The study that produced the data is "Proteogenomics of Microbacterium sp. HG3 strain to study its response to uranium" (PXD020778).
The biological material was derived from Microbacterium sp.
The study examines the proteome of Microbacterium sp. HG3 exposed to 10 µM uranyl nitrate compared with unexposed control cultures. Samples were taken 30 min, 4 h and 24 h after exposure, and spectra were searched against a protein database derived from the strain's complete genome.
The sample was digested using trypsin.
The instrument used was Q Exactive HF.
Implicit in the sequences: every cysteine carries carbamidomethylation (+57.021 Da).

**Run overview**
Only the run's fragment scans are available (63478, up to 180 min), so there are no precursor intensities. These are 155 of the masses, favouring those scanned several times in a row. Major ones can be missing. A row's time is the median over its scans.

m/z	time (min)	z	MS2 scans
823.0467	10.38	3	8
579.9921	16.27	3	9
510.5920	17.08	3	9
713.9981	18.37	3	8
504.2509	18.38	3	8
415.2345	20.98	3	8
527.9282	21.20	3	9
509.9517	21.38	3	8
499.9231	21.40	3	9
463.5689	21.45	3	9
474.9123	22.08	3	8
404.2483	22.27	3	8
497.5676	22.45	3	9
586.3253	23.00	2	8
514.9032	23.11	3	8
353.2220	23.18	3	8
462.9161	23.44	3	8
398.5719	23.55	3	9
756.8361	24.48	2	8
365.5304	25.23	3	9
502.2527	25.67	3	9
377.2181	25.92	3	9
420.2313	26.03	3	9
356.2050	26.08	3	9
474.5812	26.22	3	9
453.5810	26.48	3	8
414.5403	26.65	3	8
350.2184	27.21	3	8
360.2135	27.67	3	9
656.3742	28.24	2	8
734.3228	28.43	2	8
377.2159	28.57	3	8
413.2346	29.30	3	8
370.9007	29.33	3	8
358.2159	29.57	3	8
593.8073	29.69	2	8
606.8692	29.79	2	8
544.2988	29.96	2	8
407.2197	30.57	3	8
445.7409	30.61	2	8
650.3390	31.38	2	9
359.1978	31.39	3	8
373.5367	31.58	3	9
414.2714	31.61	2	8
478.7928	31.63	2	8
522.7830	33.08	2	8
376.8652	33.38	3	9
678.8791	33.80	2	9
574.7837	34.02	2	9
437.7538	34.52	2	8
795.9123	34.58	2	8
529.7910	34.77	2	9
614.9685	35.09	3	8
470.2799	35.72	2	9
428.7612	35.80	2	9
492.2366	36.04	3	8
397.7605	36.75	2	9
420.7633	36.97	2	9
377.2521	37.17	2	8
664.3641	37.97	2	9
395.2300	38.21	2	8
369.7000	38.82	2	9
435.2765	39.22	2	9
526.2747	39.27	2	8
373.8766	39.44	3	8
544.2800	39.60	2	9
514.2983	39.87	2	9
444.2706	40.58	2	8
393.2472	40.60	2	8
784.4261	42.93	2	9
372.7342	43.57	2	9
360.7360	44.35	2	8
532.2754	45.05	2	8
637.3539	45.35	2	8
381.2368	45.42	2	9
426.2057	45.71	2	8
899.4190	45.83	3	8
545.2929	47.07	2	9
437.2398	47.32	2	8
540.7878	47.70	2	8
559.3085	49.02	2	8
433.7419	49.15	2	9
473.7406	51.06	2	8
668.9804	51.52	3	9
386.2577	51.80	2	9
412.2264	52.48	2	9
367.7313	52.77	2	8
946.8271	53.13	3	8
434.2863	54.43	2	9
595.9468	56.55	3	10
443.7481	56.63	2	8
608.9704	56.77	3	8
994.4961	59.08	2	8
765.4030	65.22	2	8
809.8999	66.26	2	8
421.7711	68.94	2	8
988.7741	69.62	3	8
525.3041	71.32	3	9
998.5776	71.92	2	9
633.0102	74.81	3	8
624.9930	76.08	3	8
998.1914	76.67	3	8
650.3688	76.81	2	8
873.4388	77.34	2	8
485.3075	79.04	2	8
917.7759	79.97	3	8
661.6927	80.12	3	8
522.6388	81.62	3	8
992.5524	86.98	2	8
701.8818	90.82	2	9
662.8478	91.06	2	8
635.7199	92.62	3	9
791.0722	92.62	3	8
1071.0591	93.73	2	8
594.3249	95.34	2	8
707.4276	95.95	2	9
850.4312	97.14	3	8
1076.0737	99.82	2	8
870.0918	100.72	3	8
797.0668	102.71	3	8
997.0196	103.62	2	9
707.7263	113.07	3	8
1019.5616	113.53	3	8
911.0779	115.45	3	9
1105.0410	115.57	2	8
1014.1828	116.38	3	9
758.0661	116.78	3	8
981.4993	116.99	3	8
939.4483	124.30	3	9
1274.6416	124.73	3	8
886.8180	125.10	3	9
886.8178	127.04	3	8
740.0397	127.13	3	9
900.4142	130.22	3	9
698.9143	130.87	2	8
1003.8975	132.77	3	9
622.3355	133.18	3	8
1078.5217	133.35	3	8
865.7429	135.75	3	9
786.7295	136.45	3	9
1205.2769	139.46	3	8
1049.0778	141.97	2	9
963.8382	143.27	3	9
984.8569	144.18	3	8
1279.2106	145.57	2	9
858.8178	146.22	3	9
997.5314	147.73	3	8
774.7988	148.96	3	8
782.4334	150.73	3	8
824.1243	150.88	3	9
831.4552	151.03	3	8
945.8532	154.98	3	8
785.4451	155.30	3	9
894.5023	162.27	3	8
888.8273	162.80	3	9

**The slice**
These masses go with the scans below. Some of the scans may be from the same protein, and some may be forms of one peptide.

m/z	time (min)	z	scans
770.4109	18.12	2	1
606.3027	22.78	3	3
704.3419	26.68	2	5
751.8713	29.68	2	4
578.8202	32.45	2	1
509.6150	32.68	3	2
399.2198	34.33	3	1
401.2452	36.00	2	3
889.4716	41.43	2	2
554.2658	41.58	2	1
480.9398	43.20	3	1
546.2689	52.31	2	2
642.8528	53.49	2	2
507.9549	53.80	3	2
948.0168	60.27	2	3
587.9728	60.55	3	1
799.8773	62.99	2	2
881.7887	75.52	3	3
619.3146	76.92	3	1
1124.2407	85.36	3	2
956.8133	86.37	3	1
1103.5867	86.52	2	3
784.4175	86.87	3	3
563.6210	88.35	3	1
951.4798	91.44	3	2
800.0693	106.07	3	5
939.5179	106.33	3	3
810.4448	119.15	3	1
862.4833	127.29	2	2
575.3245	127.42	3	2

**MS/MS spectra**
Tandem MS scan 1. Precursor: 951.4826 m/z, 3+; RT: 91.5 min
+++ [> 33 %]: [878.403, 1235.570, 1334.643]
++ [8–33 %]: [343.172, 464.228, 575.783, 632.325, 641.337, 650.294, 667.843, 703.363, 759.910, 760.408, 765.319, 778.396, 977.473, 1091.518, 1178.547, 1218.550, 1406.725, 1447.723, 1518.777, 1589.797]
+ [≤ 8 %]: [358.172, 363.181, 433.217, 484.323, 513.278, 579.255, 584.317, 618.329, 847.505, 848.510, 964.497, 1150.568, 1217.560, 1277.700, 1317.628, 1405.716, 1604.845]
Best hit: RADGIAGHSVGEIAALVGSNVIDADTGMR
Confidence in the match: high
Other possibilities: none
Peak labels: 363.181: y(3); 464.228: y(4); 579.255: y(5); 650.294: y(6); 765.319: y(7); 878.403: y(8); 977.473: y(9); 1091.518: y(10); 1178.547: y(11); 1235.570: y(12); 1334.643: y(13); 1447.723: y(14); 1589.797: y(16); 343.172: b(3); 513.278: b(5); 584.317: b(6); 641.337: b(7); 778.396: b(8); 433.217: b(9)++; 964.497: b(10); 1150.568: b(12); 575.783: b(12)++; 632.325: b(13)++; 667.843: b(14)++; 1405.716: b(15); 703.363: b(15)++; 759.910: b(16)++; 1217.560: y(12)-H2O; 1218.550: y(12)-NH3; 358.172: int VGSN; 760.408: b(16)++ isotope; 1406.725: b(15) isotope

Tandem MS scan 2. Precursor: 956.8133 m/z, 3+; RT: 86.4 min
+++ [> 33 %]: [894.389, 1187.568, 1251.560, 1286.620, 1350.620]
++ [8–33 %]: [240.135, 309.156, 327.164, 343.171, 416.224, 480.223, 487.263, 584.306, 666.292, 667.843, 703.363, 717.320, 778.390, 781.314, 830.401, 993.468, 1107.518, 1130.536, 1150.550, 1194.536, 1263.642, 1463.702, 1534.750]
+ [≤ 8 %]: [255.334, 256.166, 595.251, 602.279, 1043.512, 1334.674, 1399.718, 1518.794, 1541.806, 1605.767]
Relative to scan 1, the neutral mass is about 15.99 Da heavier. Shared peaks include that scan's b(3), b(6), b(8), b(12), b(14)++ and b(15)++. Moved by the same mass: scan 1's y(4) to 480.223, y(5) to 595.251, y(6) to 666.292, y(7) to 781.314, y(8) to 894.389.
Best hit: RADGIAGHSVGEIAALVGSNVIDADTGM(+15.99)R
Confidence in the match: high
Other possibilities: none
Peak labels: 480.223: y(4); 595.251: y(5); 666.292: y(6); 781.314: y(7); 894.389: y(8); 993.468: y(9); 1107.518: y(10); 1194.536: y(11); 1251.560: y(12); 1350.620: y(13); 1463.702: y(14); 1534.750: y(15); 1605.767: y(16); 343.171: b(3); 584.306: b(6); 778.390: b(8); 1150.550: b(12); 1263.642: b(13); 1334.674: b(14); 667.843: b(14)++; 703.363: b(15)++; 1518.794: b(16); 416.224: y(4)-CH4SO; 830.401: y(8)-CH4SO; 1043.512: y(10)-CH4SO; 1130.536: y(11)-CH4SO; 1187.568: y(12)-CH4SO; 1286.620: y(13)-CH4SO; 1399.718: y(14)-CH4SO; 256.166: int IAA

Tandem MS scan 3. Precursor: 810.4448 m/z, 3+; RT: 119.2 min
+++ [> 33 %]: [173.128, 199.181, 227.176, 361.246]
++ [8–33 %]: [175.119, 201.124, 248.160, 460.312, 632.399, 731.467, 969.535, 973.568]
Best hit: LLAAADVTVDASSLEQNVTAVLTK
Confidence in the match: fairly high
Other possibilities: none
Peak labels: 248.160: y(2); 361.246: y(3); 460.312: y(4); 632.399: y(6); 731.467: y(7); 973.568: y(9); 227.176: b(2); 969.535: b(10); 199.181: a(2); 173.128: int VT-CO; 201.124: int VT

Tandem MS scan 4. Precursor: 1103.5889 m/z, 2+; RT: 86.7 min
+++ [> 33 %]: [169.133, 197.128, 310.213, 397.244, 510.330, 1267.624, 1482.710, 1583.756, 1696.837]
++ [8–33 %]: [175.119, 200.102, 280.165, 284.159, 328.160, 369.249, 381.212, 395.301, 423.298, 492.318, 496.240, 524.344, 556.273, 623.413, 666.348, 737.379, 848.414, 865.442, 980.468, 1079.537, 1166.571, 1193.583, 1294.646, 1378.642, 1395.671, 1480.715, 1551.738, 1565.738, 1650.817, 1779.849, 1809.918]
Best hit: LSPVLITSQTSVDQAGLDSFK
Confidence in the match: high
Other possibilities: none
Peak labels: 381.212: y(3); 496.240: y(4); 666.348: y(6); 737.379: y(7); 865.442: y(8); 980.468: y(9); 1079.537: y(10); 1166.571: y(11); 1267.624: y(12); 1395.671: y(13); 1482.710: y(14); 1583.756: y(15); 1696.837: y(16); 1809.918: y(17); 397.244: b(4); 510.330: b(5); 623.413: b(6); 848.414: y(8)-NH3; 1378.642: y(13)-NH3; 1565.738: y(15)-H2O; 280.165: b(3)-H2O; 492.318: b(5)-H2O; 369.249: a(4); 169.133: int PV-CO; 197.128: int PV; 200.102: int QA; 284.159: int SPV; 310.213: int PVL; 423.298: int PVLI; 524.344: int PVLIT

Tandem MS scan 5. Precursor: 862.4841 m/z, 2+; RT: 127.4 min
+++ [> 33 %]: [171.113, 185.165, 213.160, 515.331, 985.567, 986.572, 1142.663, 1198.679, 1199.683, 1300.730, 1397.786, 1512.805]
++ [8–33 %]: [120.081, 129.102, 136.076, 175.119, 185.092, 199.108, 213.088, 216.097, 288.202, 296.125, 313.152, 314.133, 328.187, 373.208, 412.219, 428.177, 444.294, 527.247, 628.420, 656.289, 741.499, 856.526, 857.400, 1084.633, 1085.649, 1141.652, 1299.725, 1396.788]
Best hit: LVDPTGGVEDLIAGVLR
Confidence in the match: high
Other possibilities: none
Peak labels: 175.119: y(1); 288.202: y(2); 444.294: y(4); 515.331: y(5); 628.420: y(6); 741.499: y(7); 856.526: y(8); 985.567: y(9); 1084.633: y(10); 1141.652: y(11); 1198.679: y(12); 1299.725: y(13); 1396.788: y(14); 213.160: b(2); 328.187: b(3); 185.165: a(2); 171.113: int PT-CO; 185.092: int DP-CO; 199.108: int PT; 213.088: int DP; 216.097: int TGG; 296.125: int DPT-H2O; 313.152: int PTGG; 314.133: int DPT; 412.219: int PTGGV

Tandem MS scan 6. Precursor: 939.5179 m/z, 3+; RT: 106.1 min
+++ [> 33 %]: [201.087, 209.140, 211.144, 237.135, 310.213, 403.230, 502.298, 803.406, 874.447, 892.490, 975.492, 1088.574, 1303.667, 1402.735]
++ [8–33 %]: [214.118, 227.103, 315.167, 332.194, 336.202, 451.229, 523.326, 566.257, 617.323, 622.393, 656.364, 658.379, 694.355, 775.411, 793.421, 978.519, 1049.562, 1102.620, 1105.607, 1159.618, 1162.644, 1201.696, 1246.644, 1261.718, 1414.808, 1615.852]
Best hit: HVVDDKVVPIVGGVVGSALTAWDVANAK
Confidence in the match: high
Other possibilities: none
Peak labels: 332.194: y(3); 403.230: y(4); 502.298: y(5); 617.323: y(6); 803.406: y(7); 874.447: y(8); 975.492: y(9); 1088.574: y(10); 1159.618: y(11); 1246.644: y(12); 1303.667: y(13); 1402.735: y(14); 1615.852: y(17); 237.135: b(2); 336.202: b(3); 451.229: b(4); 566.257: b(5); 694.355: b(6); 793.421: b(7); 892.490: b(8); 1102.620: b(10); 1201.696: b(11); 658.379: b(13)++; 1414.808: b(14); 315.167: y(3)-NH3; 775.411: b(7)-H2O; 209.140: a(2); 211.144: int PI; 214.118: int VGG; 310.213: int VPI; 523.326: int PIVGGV

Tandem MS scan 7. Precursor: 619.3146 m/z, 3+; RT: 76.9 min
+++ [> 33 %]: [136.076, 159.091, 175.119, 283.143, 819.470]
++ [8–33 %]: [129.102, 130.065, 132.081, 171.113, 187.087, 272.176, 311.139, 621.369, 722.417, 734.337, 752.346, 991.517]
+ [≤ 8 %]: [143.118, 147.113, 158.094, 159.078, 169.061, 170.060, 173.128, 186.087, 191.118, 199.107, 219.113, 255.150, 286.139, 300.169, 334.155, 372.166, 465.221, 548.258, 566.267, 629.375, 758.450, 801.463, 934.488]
Best hit: AQHGATWIGDPTSFVLR
Confidence in the match: fairly high
Other possibilities: none
Peak labels: 175.119: y(1); 621.369: y(5); 722.417: y(6); 819.470: y(7); 934.488: y(8); 991.517: y(9); 465.221: b(5); 566.267: b(6); 752.346: b(7); 158.094: y(1)-NH3; 801.463: y(7)-H2O; 548.258: b(6)-H2O; 734.337: b(7)-H2O; 143.118: int IG-CO; 171.113: int IG; 199.107: int PT; 272.176: int WI-CO; 286.139: int IGD; 300.169: int WI; 159.091: imm(W)

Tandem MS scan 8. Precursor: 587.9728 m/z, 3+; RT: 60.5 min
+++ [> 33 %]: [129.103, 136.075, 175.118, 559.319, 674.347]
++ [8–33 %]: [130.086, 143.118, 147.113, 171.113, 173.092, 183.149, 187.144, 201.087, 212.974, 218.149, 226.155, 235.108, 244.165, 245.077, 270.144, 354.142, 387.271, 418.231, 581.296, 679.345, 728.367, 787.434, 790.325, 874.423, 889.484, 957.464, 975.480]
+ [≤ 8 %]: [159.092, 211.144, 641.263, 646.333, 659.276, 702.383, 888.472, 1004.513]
Best hit: KPTVEFGDTIDGDLVR
Confidence in the match: high
Other possibilities: none
Peak labels: 175.118: y(1); 387.271: y(3); 559.319: y(5); 674.347: y(6); 787.434: y(7); 888.472: y(8); 226.155: b(2); 702.383: b(6); 874.423: b(8); 975.480: b(9); 957.464: b(9)-H2O
Apparently also in the isolation window: TDHFGTMEDFYAEAK (3+), giving 147.113: y(1); 218.149: y(2); 354.142: b(3); 418.231: y(4); 581.296: y(5); 659.276: b(6)

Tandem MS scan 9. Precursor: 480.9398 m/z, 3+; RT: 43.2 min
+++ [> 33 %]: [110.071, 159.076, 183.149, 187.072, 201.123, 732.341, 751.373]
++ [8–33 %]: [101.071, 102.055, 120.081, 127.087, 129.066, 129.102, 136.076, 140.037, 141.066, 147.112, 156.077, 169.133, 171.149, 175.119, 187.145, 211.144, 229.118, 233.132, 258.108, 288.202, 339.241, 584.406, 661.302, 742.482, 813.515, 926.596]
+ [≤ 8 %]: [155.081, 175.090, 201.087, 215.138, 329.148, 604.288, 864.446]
Best hit: DAAGAELASAPLKVK
Confidence in the match: high
Other possibilities: none
Peak labels: 147.112: y(1); 584.406: y(5); 742.482: y(7); 813.515: y(8); 926.596: y(9); 187.072: b(2); 258.108: b(3); 129.102: y(1)-H2O; 159.076: a(2); 329.148: int AGAE; 339.241: int PLK; 102.055: imm(E)

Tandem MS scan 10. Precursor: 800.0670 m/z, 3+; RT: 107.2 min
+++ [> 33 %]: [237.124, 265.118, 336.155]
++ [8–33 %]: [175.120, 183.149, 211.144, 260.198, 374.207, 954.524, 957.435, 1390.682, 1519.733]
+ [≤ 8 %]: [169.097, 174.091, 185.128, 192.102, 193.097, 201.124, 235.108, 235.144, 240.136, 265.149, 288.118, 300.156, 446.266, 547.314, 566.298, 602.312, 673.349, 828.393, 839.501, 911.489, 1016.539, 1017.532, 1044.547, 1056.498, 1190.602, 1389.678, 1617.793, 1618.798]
Best hit: ERVELLVDPGSFVEFDEYVR
Confidence in the match: fairly high
Other possibilities: none
Peak labels: 175.120: y(1); 566.298: y(4); 828.393: y(6); 957.435: y(7); 1056.498: y(8); 839.501: b(7); 954.524: b(8)
Apparently also in the isolation window: TYAAPLYVEAEFMNHLTGEIK (3+), giving 260.198: y(2); 265.118: b(2); 336.155: b(3); 446.266: y(4); 547.314: y(5); 1617.793: y(14)

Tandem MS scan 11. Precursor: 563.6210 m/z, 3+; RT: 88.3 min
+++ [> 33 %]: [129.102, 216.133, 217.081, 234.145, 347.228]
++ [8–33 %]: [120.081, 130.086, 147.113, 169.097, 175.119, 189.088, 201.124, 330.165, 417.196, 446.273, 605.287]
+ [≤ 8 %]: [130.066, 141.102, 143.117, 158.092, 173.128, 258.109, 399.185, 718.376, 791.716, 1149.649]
Best hit: none found

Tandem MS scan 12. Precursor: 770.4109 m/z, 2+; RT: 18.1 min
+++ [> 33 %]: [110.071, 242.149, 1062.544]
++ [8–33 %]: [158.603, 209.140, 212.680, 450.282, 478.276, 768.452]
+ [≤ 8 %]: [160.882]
Best hit: LQVHPTTVTSTAER
Confidence in the match: low
Other possibilities: none
Peak labels: 1062.544: y(10); 242.149: b(2); 478.276: b(4); 450.282: a(4); 110.071: imm(H)

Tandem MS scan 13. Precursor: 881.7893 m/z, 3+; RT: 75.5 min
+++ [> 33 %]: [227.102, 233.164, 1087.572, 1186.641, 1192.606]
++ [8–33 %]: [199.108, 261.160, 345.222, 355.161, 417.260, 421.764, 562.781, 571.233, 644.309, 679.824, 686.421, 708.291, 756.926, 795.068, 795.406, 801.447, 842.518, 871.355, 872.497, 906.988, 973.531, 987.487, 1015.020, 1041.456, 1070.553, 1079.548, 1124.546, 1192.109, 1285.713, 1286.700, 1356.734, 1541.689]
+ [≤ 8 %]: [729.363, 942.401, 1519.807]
Best hit: RLFPEQTDHYAVVNTADLVEAVR
Confidence in the match: high
Other possibilities: none
Peak labels: 345.222: y(3); 686.421: y(6); 801.447: y(7); 973.531: y(9); 1087.572: y(10); 1186.641: y(11); 1285.713: y(12); 1356.734: y(13); 1519.807: y(14); 417.260: b(3); 987.487: b(8); 1124.546: b(9); 562.781: b(9)++; 644.309: b(10)++; 679.824: b(11)++; 729.363: b(12)++; 1070.553: y(10)-NH3; 199.108: int PE-CO; 227.102: int PE; 233.164: int LF-CO; 261.160: int LF; 355.161: int PEQ; 571.233: int PEQTD; 708.291: int PEQTDH

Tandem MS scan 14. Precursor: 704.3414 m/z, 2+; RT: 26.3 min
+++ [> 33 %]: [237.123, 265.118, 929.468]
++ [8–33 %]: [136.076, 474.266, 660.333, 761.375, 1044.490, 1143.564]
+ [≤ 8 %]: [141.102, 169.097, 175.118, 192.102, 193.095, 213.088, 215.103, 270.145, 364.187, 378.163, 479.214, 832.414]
Best hit: TYVDPATGEPTTR
Confidence in the match: high
Other possibilities: none
Peak labels: 175.118: y(1); 474.266: y(4); 660.333: y(6); 761.375: y(7); 832.414: y(8); 929.468: y(9); 1044.490: y(10); 1143.564: y(11); 265.118: b(2); 364.187: b(3); 479.214: b(4); 237.123: a(2); 141.102: int PA-CO; 169.097: int PA; 213.088: int DP; 215.103: int VD; 270.145: int PAT; 378.163: int YVD; 136.076: imm(Y)

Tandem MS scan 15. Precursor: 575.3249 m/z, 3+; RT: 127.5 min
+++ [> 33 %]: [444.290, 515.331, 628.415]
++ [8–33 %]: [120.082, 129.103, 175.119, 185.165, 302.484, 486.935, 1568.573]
Same neutral mass as scan 5, in a different charge state and at about the same time. Recurring here: that scan's y(1), y(4), y(5) and y(6).
Best hit: LVDPTGGVEDLIAGVLR
Confidence in the match: fairly high
Other possibilities: none
Peak labels: 175.119: y(1); 444.290: y(4); 515.331: y(5); 628.415: y(6); 185.165: a(2)

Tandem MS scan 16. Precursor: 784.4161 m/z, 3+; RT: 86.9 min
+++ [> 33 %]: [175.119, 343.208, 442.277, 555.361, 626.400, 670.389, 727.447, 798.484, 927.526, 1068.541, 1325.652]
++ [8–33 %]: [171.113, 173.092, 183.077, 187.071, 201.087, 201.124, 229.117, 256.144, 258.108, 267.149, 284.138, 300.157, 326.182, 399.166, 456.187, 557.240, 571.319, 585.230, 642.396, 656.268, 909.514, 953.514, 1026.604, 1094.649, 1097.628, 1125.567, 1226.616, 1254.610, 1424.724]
Best hit: VSLRDVPWDGEAVEATALVPAR
Confidence in the match: high
Other possibilities: none
Peak labels: 175.119: y(1); 343.208: y(3); 442.277: y(4); 555.361: y(5); 626.400: y(6); 727.447: y(7); 798.484: y(8); 927.526: y(9); 1026.604: y(10); 1097.628: y(11); 571.319: b(5); 670.389: b(6); 953.514: b(8); 1068.541: b(9); 1125.567: b(10); 1254.610: b(11); 1325.652: b(12); 1424.724: b(13); 326.182: y(3)-NH3; 909.514: y(9)-H2O; 642.396: a(6); 1226.616: a(11); 171.113: int AV; 173.092: int AT; 183.077: int EA-H2O; 187.071: int GE; 201.087: int EA; 201.124: int SL; 229.117: int VE; 256.144: int PW-CO; 258.108: int GEA; 284.138: int PW; 300.157: int EAV; 399.166: int PWD; 456.187: int PWDG; 585.230: int PWDGE; 656.268: int PWDGEA

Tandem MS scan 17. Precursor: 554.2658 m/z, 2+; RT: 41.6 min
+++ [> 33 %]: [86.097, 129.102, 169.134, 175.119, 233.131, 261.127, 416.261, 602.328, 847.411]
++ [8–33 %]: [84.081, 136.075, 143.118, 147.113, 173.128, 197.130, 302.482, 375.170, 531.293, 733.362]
Best hit: M(+15.99)LNMADGLAR
Confidence in the match: high
Other possibilities: none
Peak labels: 175.119: y(1); 416.261: y(4); 531.293: y(5); 602.328: y(6); 733.362: y(7); 847.411: y(8); 261.127: b(2); 375.170: b(3); 197.130: b(2)-CH4SO; 233.131: a(2); 86.097: imm(L/I)

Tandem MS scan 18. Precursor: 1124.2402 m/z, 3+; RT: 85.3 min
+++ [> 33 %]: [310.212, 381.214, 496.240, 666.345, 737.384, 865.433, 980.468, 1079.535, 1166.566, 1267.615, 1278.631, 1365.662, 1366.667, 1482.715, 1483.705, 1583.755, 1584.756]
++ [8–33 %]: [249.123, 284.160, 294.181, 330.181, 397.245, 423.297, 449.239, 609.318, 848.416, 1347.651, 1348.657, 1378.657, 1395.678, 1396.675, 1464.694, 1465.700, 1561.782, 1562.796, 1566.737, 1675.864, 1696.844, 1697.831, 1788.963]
Relative to scan 4, the neutral mass is about 1164.54 Da heavier. Recurring here: scan 4's y(9), y(10), y(11), y(12), y(13), y(14), y(15) and y(16). Moved by the same mass: that scan's b(4) to 1561.782 (b(15) here).
Best hit: VTFTSSDNANKLSPVLITSQTSVDQAGLDSFK
Confidence in the match: high
Other possibilities: none
Peak labels: 294.181: y(2); 381.214: y(3); 496.240: y(4); 609.318: y(5); 666.345: y(6); 737.384: y(7); 865.433: y(8); 980.468: y(9); 1079.535: y(10); 1166.566: y(11); 1267.615: y(12); 1395.678: y(13); 1482.715: y(14); 1583.755: y(15); 1696.844: y(16); 449.239: b(4); 1278.631: b(12); 1365.662: b(13); 1561.782: b(15); 848.416: y(8)-NH3; 1378.657: y(13)-NH3; 1464.694: y(14)-H2O; 1566.737: y(15)-NH3; 330.181: b(3)-H2O; 1347.651: b(13)-H2O; 249.123: int TF; 284.160: int SPV; 310.212: int PVL; 397.245: int LSPV; 423.297: int PVLI; 1348.657: b(13)-H2O isotope; 1366.667: b(13) isotope; 1396.675: y(13) isotope; 1465.700: y(14)-H2O isotope; 1562.796: b(15) isotope; 1584.756: y(15) isotope

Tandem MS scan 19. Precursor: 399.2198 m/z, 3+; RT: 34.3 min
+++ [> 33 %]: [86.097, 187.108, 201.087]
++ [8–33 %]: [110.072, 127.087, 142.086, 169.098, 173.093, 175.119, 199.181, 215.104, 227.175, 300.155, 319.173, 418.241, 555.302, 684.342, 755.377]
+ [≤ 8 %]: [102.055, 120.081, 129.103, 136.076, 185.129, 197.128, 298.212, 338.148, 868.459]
Best hit: DVLLAEHVGSR
Confidence in the match: high
Other possibilities: none
Peak labels: 175.119: y(1); 319.173: y(3); 418.241: y(4); 555.302: y(5); 684.342: y(6); 755.377: y(7); 868.459: y(8); 215.104: b(2); 187.108: a(2); 173.093: int AE-CO; 185.129: int LA; 199.181: int LL-CO; 201.087: int AE; 227.175: int LL; 298.212: int LLA; 338.148: int AEH; 86.097: imm(L/I); 102.055: imm(E); 110.072: imm(H)

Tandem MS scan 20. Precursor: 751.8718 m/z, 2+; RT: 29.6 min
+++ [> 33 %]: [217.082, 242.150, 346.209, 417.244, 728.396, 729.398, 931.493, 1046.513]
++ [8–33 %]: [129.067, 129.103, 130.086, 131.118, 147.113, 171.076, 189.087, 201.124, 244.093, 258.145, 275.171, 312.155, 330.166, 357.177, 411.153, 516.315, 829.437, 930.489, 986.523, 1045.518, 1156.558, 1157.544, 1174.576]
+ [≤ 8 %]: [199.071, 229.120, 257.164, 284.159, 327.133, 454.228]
Best hit: TDIQDTTPDVAAQK
Confidence in the match: high
Other possibilities: none
Peak labels: 147.113: y(1); 275.171: y(2); 346.209: y(3); 417.244: y(4); 516.315: y(5); 728.396: y(7); 829.437: y(8); 930.489: y(9); 1045.518: y(10); 217.082: b(2); 330.166: b(3); 1157.544: b(11); 129.103: y(1)-H2O; 130.086: y(1)-NH3; 258.145: y(2)-NH3; 1156.558: y(11)-NH3; 199.071: b(2)-H2O; 312.155: b(3)-H2O; 189.087: a(2); 201.124: int DI-CO; 229.120: int DI; 242.150: int IQ; 244.093: int QD; 357.177: int DIQ; 454.228: int PDVAA

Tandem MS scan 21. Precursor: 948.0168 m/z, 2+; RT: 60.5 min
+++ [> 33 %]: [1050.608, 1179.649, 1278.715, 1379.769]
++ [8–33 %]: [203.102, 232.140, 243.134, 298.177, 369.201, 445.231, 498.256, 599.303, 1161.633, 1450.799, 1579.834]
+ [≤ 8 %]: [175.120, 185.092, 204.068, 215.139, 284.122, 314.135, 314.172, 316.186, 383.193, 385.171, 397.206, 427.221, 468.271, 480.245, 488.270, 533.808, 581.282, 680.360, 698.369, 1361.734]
Best hit: TTIEATVETPGTILVHGR
Confidence in the match: high
Other possibilities: none
Peak labels: 175.120: y(1); 232.140: y(2); 369.201: y(3); 468.271: y(4); 1050.608: y(10); 1179.649: y(11); 1278.715: y(12); 1379.769: y(13); 1450.799: y(14); 1579.834: y(15); 203.102: b(2); 316.186: b(3); 445.231: b(4); 1161.633: y(11)-H2O; 185.092: b(2)-H2O; 298.177: b(3)-H2O; 427.221: b(4)-H2O; 498.256: b(5)-H2O; 599.303: b(6)-H2O; 698.369: b(7)-H2O; 215.139: int TI; 243.134: int IE; 314.172: int IEA; 385.171: int ETPG

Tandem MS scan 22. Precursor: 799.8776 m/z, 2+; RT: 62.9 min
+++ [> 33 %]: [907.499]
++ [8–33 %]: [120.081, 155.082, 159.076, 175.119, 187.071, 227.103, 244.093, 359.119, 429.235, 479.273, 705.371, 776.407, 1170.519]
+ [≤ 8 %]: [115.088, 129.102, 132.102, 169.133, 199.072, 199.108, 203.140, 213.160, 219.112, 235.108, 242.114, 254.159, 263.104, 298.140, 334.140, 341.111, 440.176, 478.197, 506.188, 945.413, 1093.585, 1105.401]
Best hit: DAGDFADPRPQPEAL
Confidence in the match: high
Other possibilities: none
Peak labels: 132.102: y(1); 203.140: y(2); 429.235: y(4); 907.499: y(8); 187.071: b(2); 244.093: b(3); 359.119: b(4); 506.188: b(5); 945.413: b(9); 1170.519: b(11); 341.111: b(4)-H2O; 159.076: a(2); 478.197: a(5); 199.108: int PE-CO; 219.112: int FA; 227.103: int PE; 235.108: int DF-CO; 263.104: int DF; 298.140: int PEA; 334.140: int DFA; 479.273: int PRPQ; 705.371: int PRPQPE; 120.081: imm(F)

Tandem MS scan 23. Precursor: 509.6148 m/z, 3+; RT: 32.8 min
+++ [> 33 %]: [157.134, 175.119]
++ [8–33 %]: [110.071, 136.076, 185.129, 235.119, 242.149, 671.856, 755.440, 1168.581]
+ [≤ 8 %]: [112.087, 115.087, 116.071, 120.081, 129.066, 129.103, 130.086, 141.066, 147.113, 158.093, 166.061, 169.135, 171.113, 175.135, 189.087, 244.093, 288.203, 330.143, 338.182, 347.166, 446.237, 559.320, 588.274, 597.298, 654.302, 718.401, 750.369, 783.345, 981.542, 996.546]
Best hit: ALGADTSRPVLVGDR
Confidence in the match: high
Other possibilities: none
Peak labels: 175.119: y(1); 347.166: y(3); 446.237: y(4); 559.320: y(5); 755.440: y(7); 671.856: y(13)++; 185.129: b(2); 242.149: b(3); 158.093: y(1)-NH3; 330.143: y(3)-NH3; 981.542: y(9)-NH3; 157.134: a(2); 129.066: int GA; 171.113: int LG; 189.087: int TS; 244.093: int GAD; 112.087: imm(R-NH3)

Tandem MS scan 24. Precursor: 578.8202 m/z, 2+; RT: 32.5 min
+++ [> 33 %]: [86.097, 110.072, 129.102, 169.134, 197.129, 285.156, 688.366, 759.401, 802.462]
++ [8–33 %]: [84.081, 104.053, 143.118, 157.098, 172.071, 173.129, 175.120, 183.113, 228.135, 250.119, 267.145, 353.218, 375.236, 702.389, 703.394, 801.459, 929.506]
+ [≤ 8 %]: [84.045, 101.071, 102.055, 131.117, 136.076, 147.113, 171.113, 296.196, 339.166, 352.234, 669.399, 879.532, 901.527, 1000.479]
Best hit: LNGIAPTDTVR
Confidence in the match: high
Other possibilities: none
Peak labels: 175.120: y(1); 375.236: y(3); 688.366: y(6); 759.401: y(7); 929.506: y(9); 228.135: b(2); 285.156: b(3); 267.145: b(3)-H2O; 143.118: int GI-CO; 171.113: int GI; 172.071: int NG; 86.097: imm(L/I)

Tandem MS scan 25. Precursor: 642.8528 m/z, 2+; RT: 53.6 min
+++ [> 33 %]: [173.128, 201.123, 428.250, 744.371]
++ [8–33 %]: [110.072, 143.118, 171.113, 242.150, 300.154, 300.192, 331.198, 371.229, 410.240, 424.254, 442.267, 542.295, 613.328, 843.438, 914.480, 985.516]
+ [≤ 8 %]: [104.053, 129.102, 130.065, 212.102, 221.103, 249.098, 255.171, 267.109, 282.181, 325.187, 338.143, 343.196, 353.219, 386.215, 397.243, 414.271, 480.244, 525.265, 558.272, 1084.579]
Best hit: SLVAAVMANPPSK
Confidence in the match: high
Other possibilities: none
Peak labels: 331.198: y(3); 428.250: y(4); 542.295: y(5); 613.328: y(6); 744.371: y(7); 843.438: y(8); 914.480: y(9); 985.516: y(10); 1084.579: y(11); 201.123: b(2); 300.192: b(3); 371.229: b(4); 442.267: b(5); 129.102: y(1)-H2O; 410.240: y(4)-H2O; 525.265: y(5)-NH3; 282.181: b(3)-H2O; 353.219: b(4)-H2O; 424.254: b(5)-H2O; 173.128: a(2); 414.271: a(5); 143.118: int VA-CO; 171.113: int VA; 212.102: int NP; 242.150: int VAA; 104.053: imm(M)

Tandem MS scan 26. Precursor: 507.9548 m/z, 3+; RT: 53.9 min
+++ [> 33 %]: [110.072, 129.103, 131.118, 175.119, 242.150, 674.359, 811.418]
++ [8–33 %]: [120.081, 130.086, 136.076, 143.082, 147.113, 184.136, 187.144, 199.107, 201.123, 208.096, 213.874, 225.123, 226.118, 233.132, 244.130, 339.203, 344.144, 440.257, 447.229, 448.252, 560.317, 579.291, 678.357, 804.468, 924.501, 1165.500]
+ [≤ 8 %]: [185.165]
Best hit: LQAATLLHNLGSQR
Confidence in the match: high
Other possibilities: none
Peak labels: 175.119: y(1); 447.229: y(4); 560.317: y(5); 674.359: y(6); 811.418: y(7); 924.501: y(8); 242.150: b(2); 225.123: b(2)-NH3; 143.082: int AA; 226.118: int AAT-H2O; 244.130: int AAT; 110.072: imm(H)

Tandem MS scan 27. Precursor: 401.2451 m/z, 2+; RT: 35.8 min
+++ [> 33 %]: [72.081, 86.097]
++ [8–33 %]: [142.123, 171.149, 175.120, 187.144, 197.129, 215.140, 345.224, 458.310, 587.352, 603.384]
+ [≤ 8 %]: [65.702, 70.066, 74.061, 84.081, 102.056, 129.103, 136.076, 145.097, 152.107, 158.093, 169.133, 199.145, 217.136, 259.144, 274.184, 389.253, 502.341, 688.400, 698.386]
Best hit: LTELGIR
Confidence in the match: fairly high
Other possibilities: none
Peak labels: 175.120: y(1); 345.224: y(3); 458.310: y(4); 587.352: y(5); 688.400: y(6); 215.140: b(2); 158.093: y(1)-NH3; 197.129: b(2)-H2O; 187.144: a(2); 74.061: imm(T); 86.097: imm(L/I); 102.056: imm(E)

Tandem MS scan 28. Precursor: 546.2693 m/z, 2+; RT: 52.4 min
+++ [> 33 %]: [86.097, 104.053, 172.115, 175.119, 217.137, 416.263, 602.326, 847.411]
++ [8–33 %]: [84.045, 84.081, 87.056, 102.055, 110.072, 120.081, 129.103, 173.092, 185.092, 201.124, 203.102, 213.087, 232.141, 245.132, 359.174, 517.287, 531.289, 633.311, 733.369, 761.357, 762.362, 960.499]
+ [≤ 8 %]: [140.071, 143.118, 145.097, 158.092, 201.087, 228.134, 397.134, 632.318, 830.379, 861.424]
Against scan 17, this peptide measures about 15.99 Da lighter. Recurring here: scan 17's y(1), y(4), y(5), y(6), y(7) and y(8). Moved by the same mass: that scan's b(2) to 245.132, b(3) to 359.174.
Best hit: MLNMADGLAR
Confidence in the match: high
Other possibilities: none
Peak labels: 175.119: y(1); 416.263: y(4); 531.289: y(5); 602.326: y(6); 733.369: y(7); 847.411: y(8); 960.499: y(9); 245.132: b(2); 359.174: b(3); 158.092: y(1)-NH3; 830.379: y(8)-NH3; 217.137: a(2); 228.134: int LN; 86.097: imm(L/I); 87.056: imm(N); 104.053: imm(M)

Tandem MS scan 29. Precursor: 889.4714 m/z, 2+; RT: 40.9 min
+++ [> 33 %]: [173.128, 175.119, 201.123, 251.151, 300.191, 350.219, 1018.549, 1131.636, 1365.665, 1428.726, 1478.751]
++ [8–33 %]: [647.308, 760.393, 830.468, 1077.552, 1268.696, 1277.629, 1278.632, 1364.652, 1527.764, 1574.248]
Best hit: LHVCHLSTAGSVDIIR
Confidence in the match: fairly high
Other possibilities: none
Peak labels: 175.119: y(1); 830.468: y(8); 1018.549: y(10); 1131.636: y(11); 1268.696: y(12); 1428.726: y(13); 251.151: b(2); 350.219: b(3); 647.308: b(5); 760.393: b(6); 173.128: int LS-CO; 201.123: int LS

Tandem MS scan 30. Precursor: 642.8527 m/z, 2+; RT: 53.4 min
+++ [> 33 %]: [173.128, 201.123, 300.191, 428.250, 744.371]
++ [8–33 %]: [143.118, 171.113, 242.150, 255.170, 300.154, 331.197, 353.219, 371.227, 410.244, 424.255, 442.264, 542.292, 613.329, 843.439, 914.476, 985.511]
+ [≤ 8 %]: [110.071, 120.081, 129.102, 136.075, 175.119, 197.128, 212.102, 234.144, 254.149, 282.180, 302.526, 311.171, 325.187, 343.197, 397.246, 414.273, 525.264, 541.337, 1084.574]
The same precursor as scan 25 and at about the same time. Shared peaks include scan 25's y(4), y(5), y(6), y(7), y(8), y(9), y(10) and y(11).
Best hit: SLVAAVMANPPSK
Confidence in the match: high
Other possibilities: none
Peak labels: 234.144: y(2); 331.197: y(3); 428.250: y(4); 542.292: y(5); 613.329: y(6); 744.371: y(7); 843.439: y(8); 914.476: y(9); 985.511: y(10); 1084.574: y(11); 201.123: b(2); 300.191: b(3); 371.227: b(4); 442.264: b(5); 541.337: b(6); 129.102: y(1)-H2O; 525.264: y(5)-NH3; 282.180: b(3)-H2O; 353.219: b(4)-H2O; 424.255: b(5)-H2O; 173.128: a(2); 414.273: a(5); 143.118: int VA-CO; 171.113: int VA; 212.102: int NP; 242.150: int VAA

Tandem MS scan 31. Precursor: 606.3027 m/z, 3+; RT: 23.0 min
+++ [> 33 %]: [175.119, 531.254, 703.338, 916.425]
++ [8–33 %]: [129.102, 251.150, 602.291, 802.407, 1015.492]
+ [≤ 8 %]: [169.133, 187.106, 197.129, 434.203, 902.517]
Best hit: HLLHNDADVVTAPSGDR
Confidence in the match: high
Other possibilities: none
Peak labels: 175.119: y(1); 434.203: y(4); 531.254: y(5); 602.291: y(6); 703.338: y(7); 802.407: y(8); 251.150: b(2); 916.425: b(8); 1015.492: b(9)

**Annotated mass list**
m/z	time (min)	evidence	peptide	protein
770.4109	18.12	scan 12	LQVHPTTVTSTAER (uncertain)	MarR family transcriptional regulator (A0ACD4B4Q3), if the peptide is right
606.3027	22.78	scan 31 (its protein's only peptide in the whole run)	HLLHNDADVVTAPSGDR	DUF3040 domain-containing protein (A0AAD4A0R6) (rests on one peptide)
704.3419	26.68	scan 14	TYVDPATGEPTTR	-
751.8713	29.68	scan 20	TDIQDTTPDVAAQK	-
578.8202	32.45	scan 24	LNGIAPTDTVR	DUF4245 domain-containing protein (A0ACD4B2U9)
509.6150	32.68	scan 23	ALGADTSRPVLVGDR	-
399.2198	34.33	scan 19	DVLLAEHVGSR	pyrC
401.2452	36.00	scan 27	LTELGIR	Proline/glycine betaine ABC transporter permease (A0AAJ6ANP3)
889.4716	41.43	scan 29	LHVCHLSTAGSVDIIR	pyrC
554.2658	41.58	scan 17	M(+15.99)LNMADGLAR	CCA tRNA nucleotidyltransferase (A0AAD3WZQ4)
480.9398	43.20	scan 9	DAAGAELASAPLKVK	-
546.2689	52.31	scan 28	MLNMADGLAR	CCA tRNA nucleotidyltransferase (A0AAD3WZQ4)
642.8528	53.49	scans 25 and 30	SLVAAVMANPPSK	-
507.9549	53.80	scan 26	LQAATLLHNLGSQR	-
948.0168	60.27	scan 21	TTIEATVETPGTILVHGR	Beta sliding clamp (A0A4Y4B4R4)
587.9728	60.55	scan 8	KPTVEFGDTIDGDLVR	CCA tRNA nucleotidyltransferase (A0AAD3WZQ4)
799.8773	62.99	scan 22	DAGDFADPRPQPEAL	MarR family transcriptional regulator (A0ACD4B4Q3)
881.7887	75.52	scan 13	RLFPEQTDHYAVVNTADLVEAVR	Beta sliding clamp (A0A4Y4B4R4)
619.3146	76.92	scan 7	AQHGATWIGDPTSFVLR	-
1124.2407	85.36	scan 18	VTFTSSDNANKLSPVLITSQTSVDQAGLDSFK	Beta sliding clamp (A0A4Y4B4R4)
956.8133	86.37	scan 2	RADGIAGHSVGEIAALVGSNVIDADTGM(+15.99)R	-
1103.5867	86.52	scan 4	LSPVLITSQTSVDQAGLDSFK	Beta sliding clamp (A0A4Y4B4R4)
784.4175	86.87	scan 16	VSLRDVPWDGEAVEATALVPAR	Beta sliding clamp (A0A4Y4B4R4)
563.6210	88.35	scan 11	not assigned	-
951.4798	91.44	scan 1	RADGIAGHSVGEIAALVGSNVIDADTGMR	-
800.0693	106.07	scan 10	ERVELLVDPGSFVEFDEYVR	-
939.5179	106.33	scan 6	HVVDDKVVPIVGGVVGSALTAWDVANAK	-
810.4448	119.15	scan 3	LLAAADVTVDASSLEQNVTAVLTK	-
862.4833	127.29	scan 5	LVDPTGGVEDLIAGVLR	CCA tRNA nucleotidyltransferase (A0AAD3WZQ4)
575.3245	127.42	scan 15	LVDPTGGVEDLIAGVLR	CCA tRNA nucleotidyltransferase (A0AAD3WZQ4)

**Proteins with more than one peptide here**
- Scans 4, 13, 16, 18 and 21: 5 peptides of Beta sliding clamp (MLI01_01620, A0A4Y4B4R4, Microbacterium maritypicum). These scans cover residues 55-72, 175-196, 247-269 and 339-370 of its 380 residues.
- Scans 5, 8, 15, 17 and 28: 3 peptides of CCA tRNA nucleotidyltransferase (F6W70_17030, A0AAD3WZQ4, Microbacterium maritypicum). These scans cover residues 1-10, 110-125 and 142-158 of its 475 residues.
- Scans 19 and 29: 2 peptides of Dihydroorotase (pyrC, A0AAD3X5H9, Microbacterium maritypicum). These scans cover residues 216-242 of its 434 residues.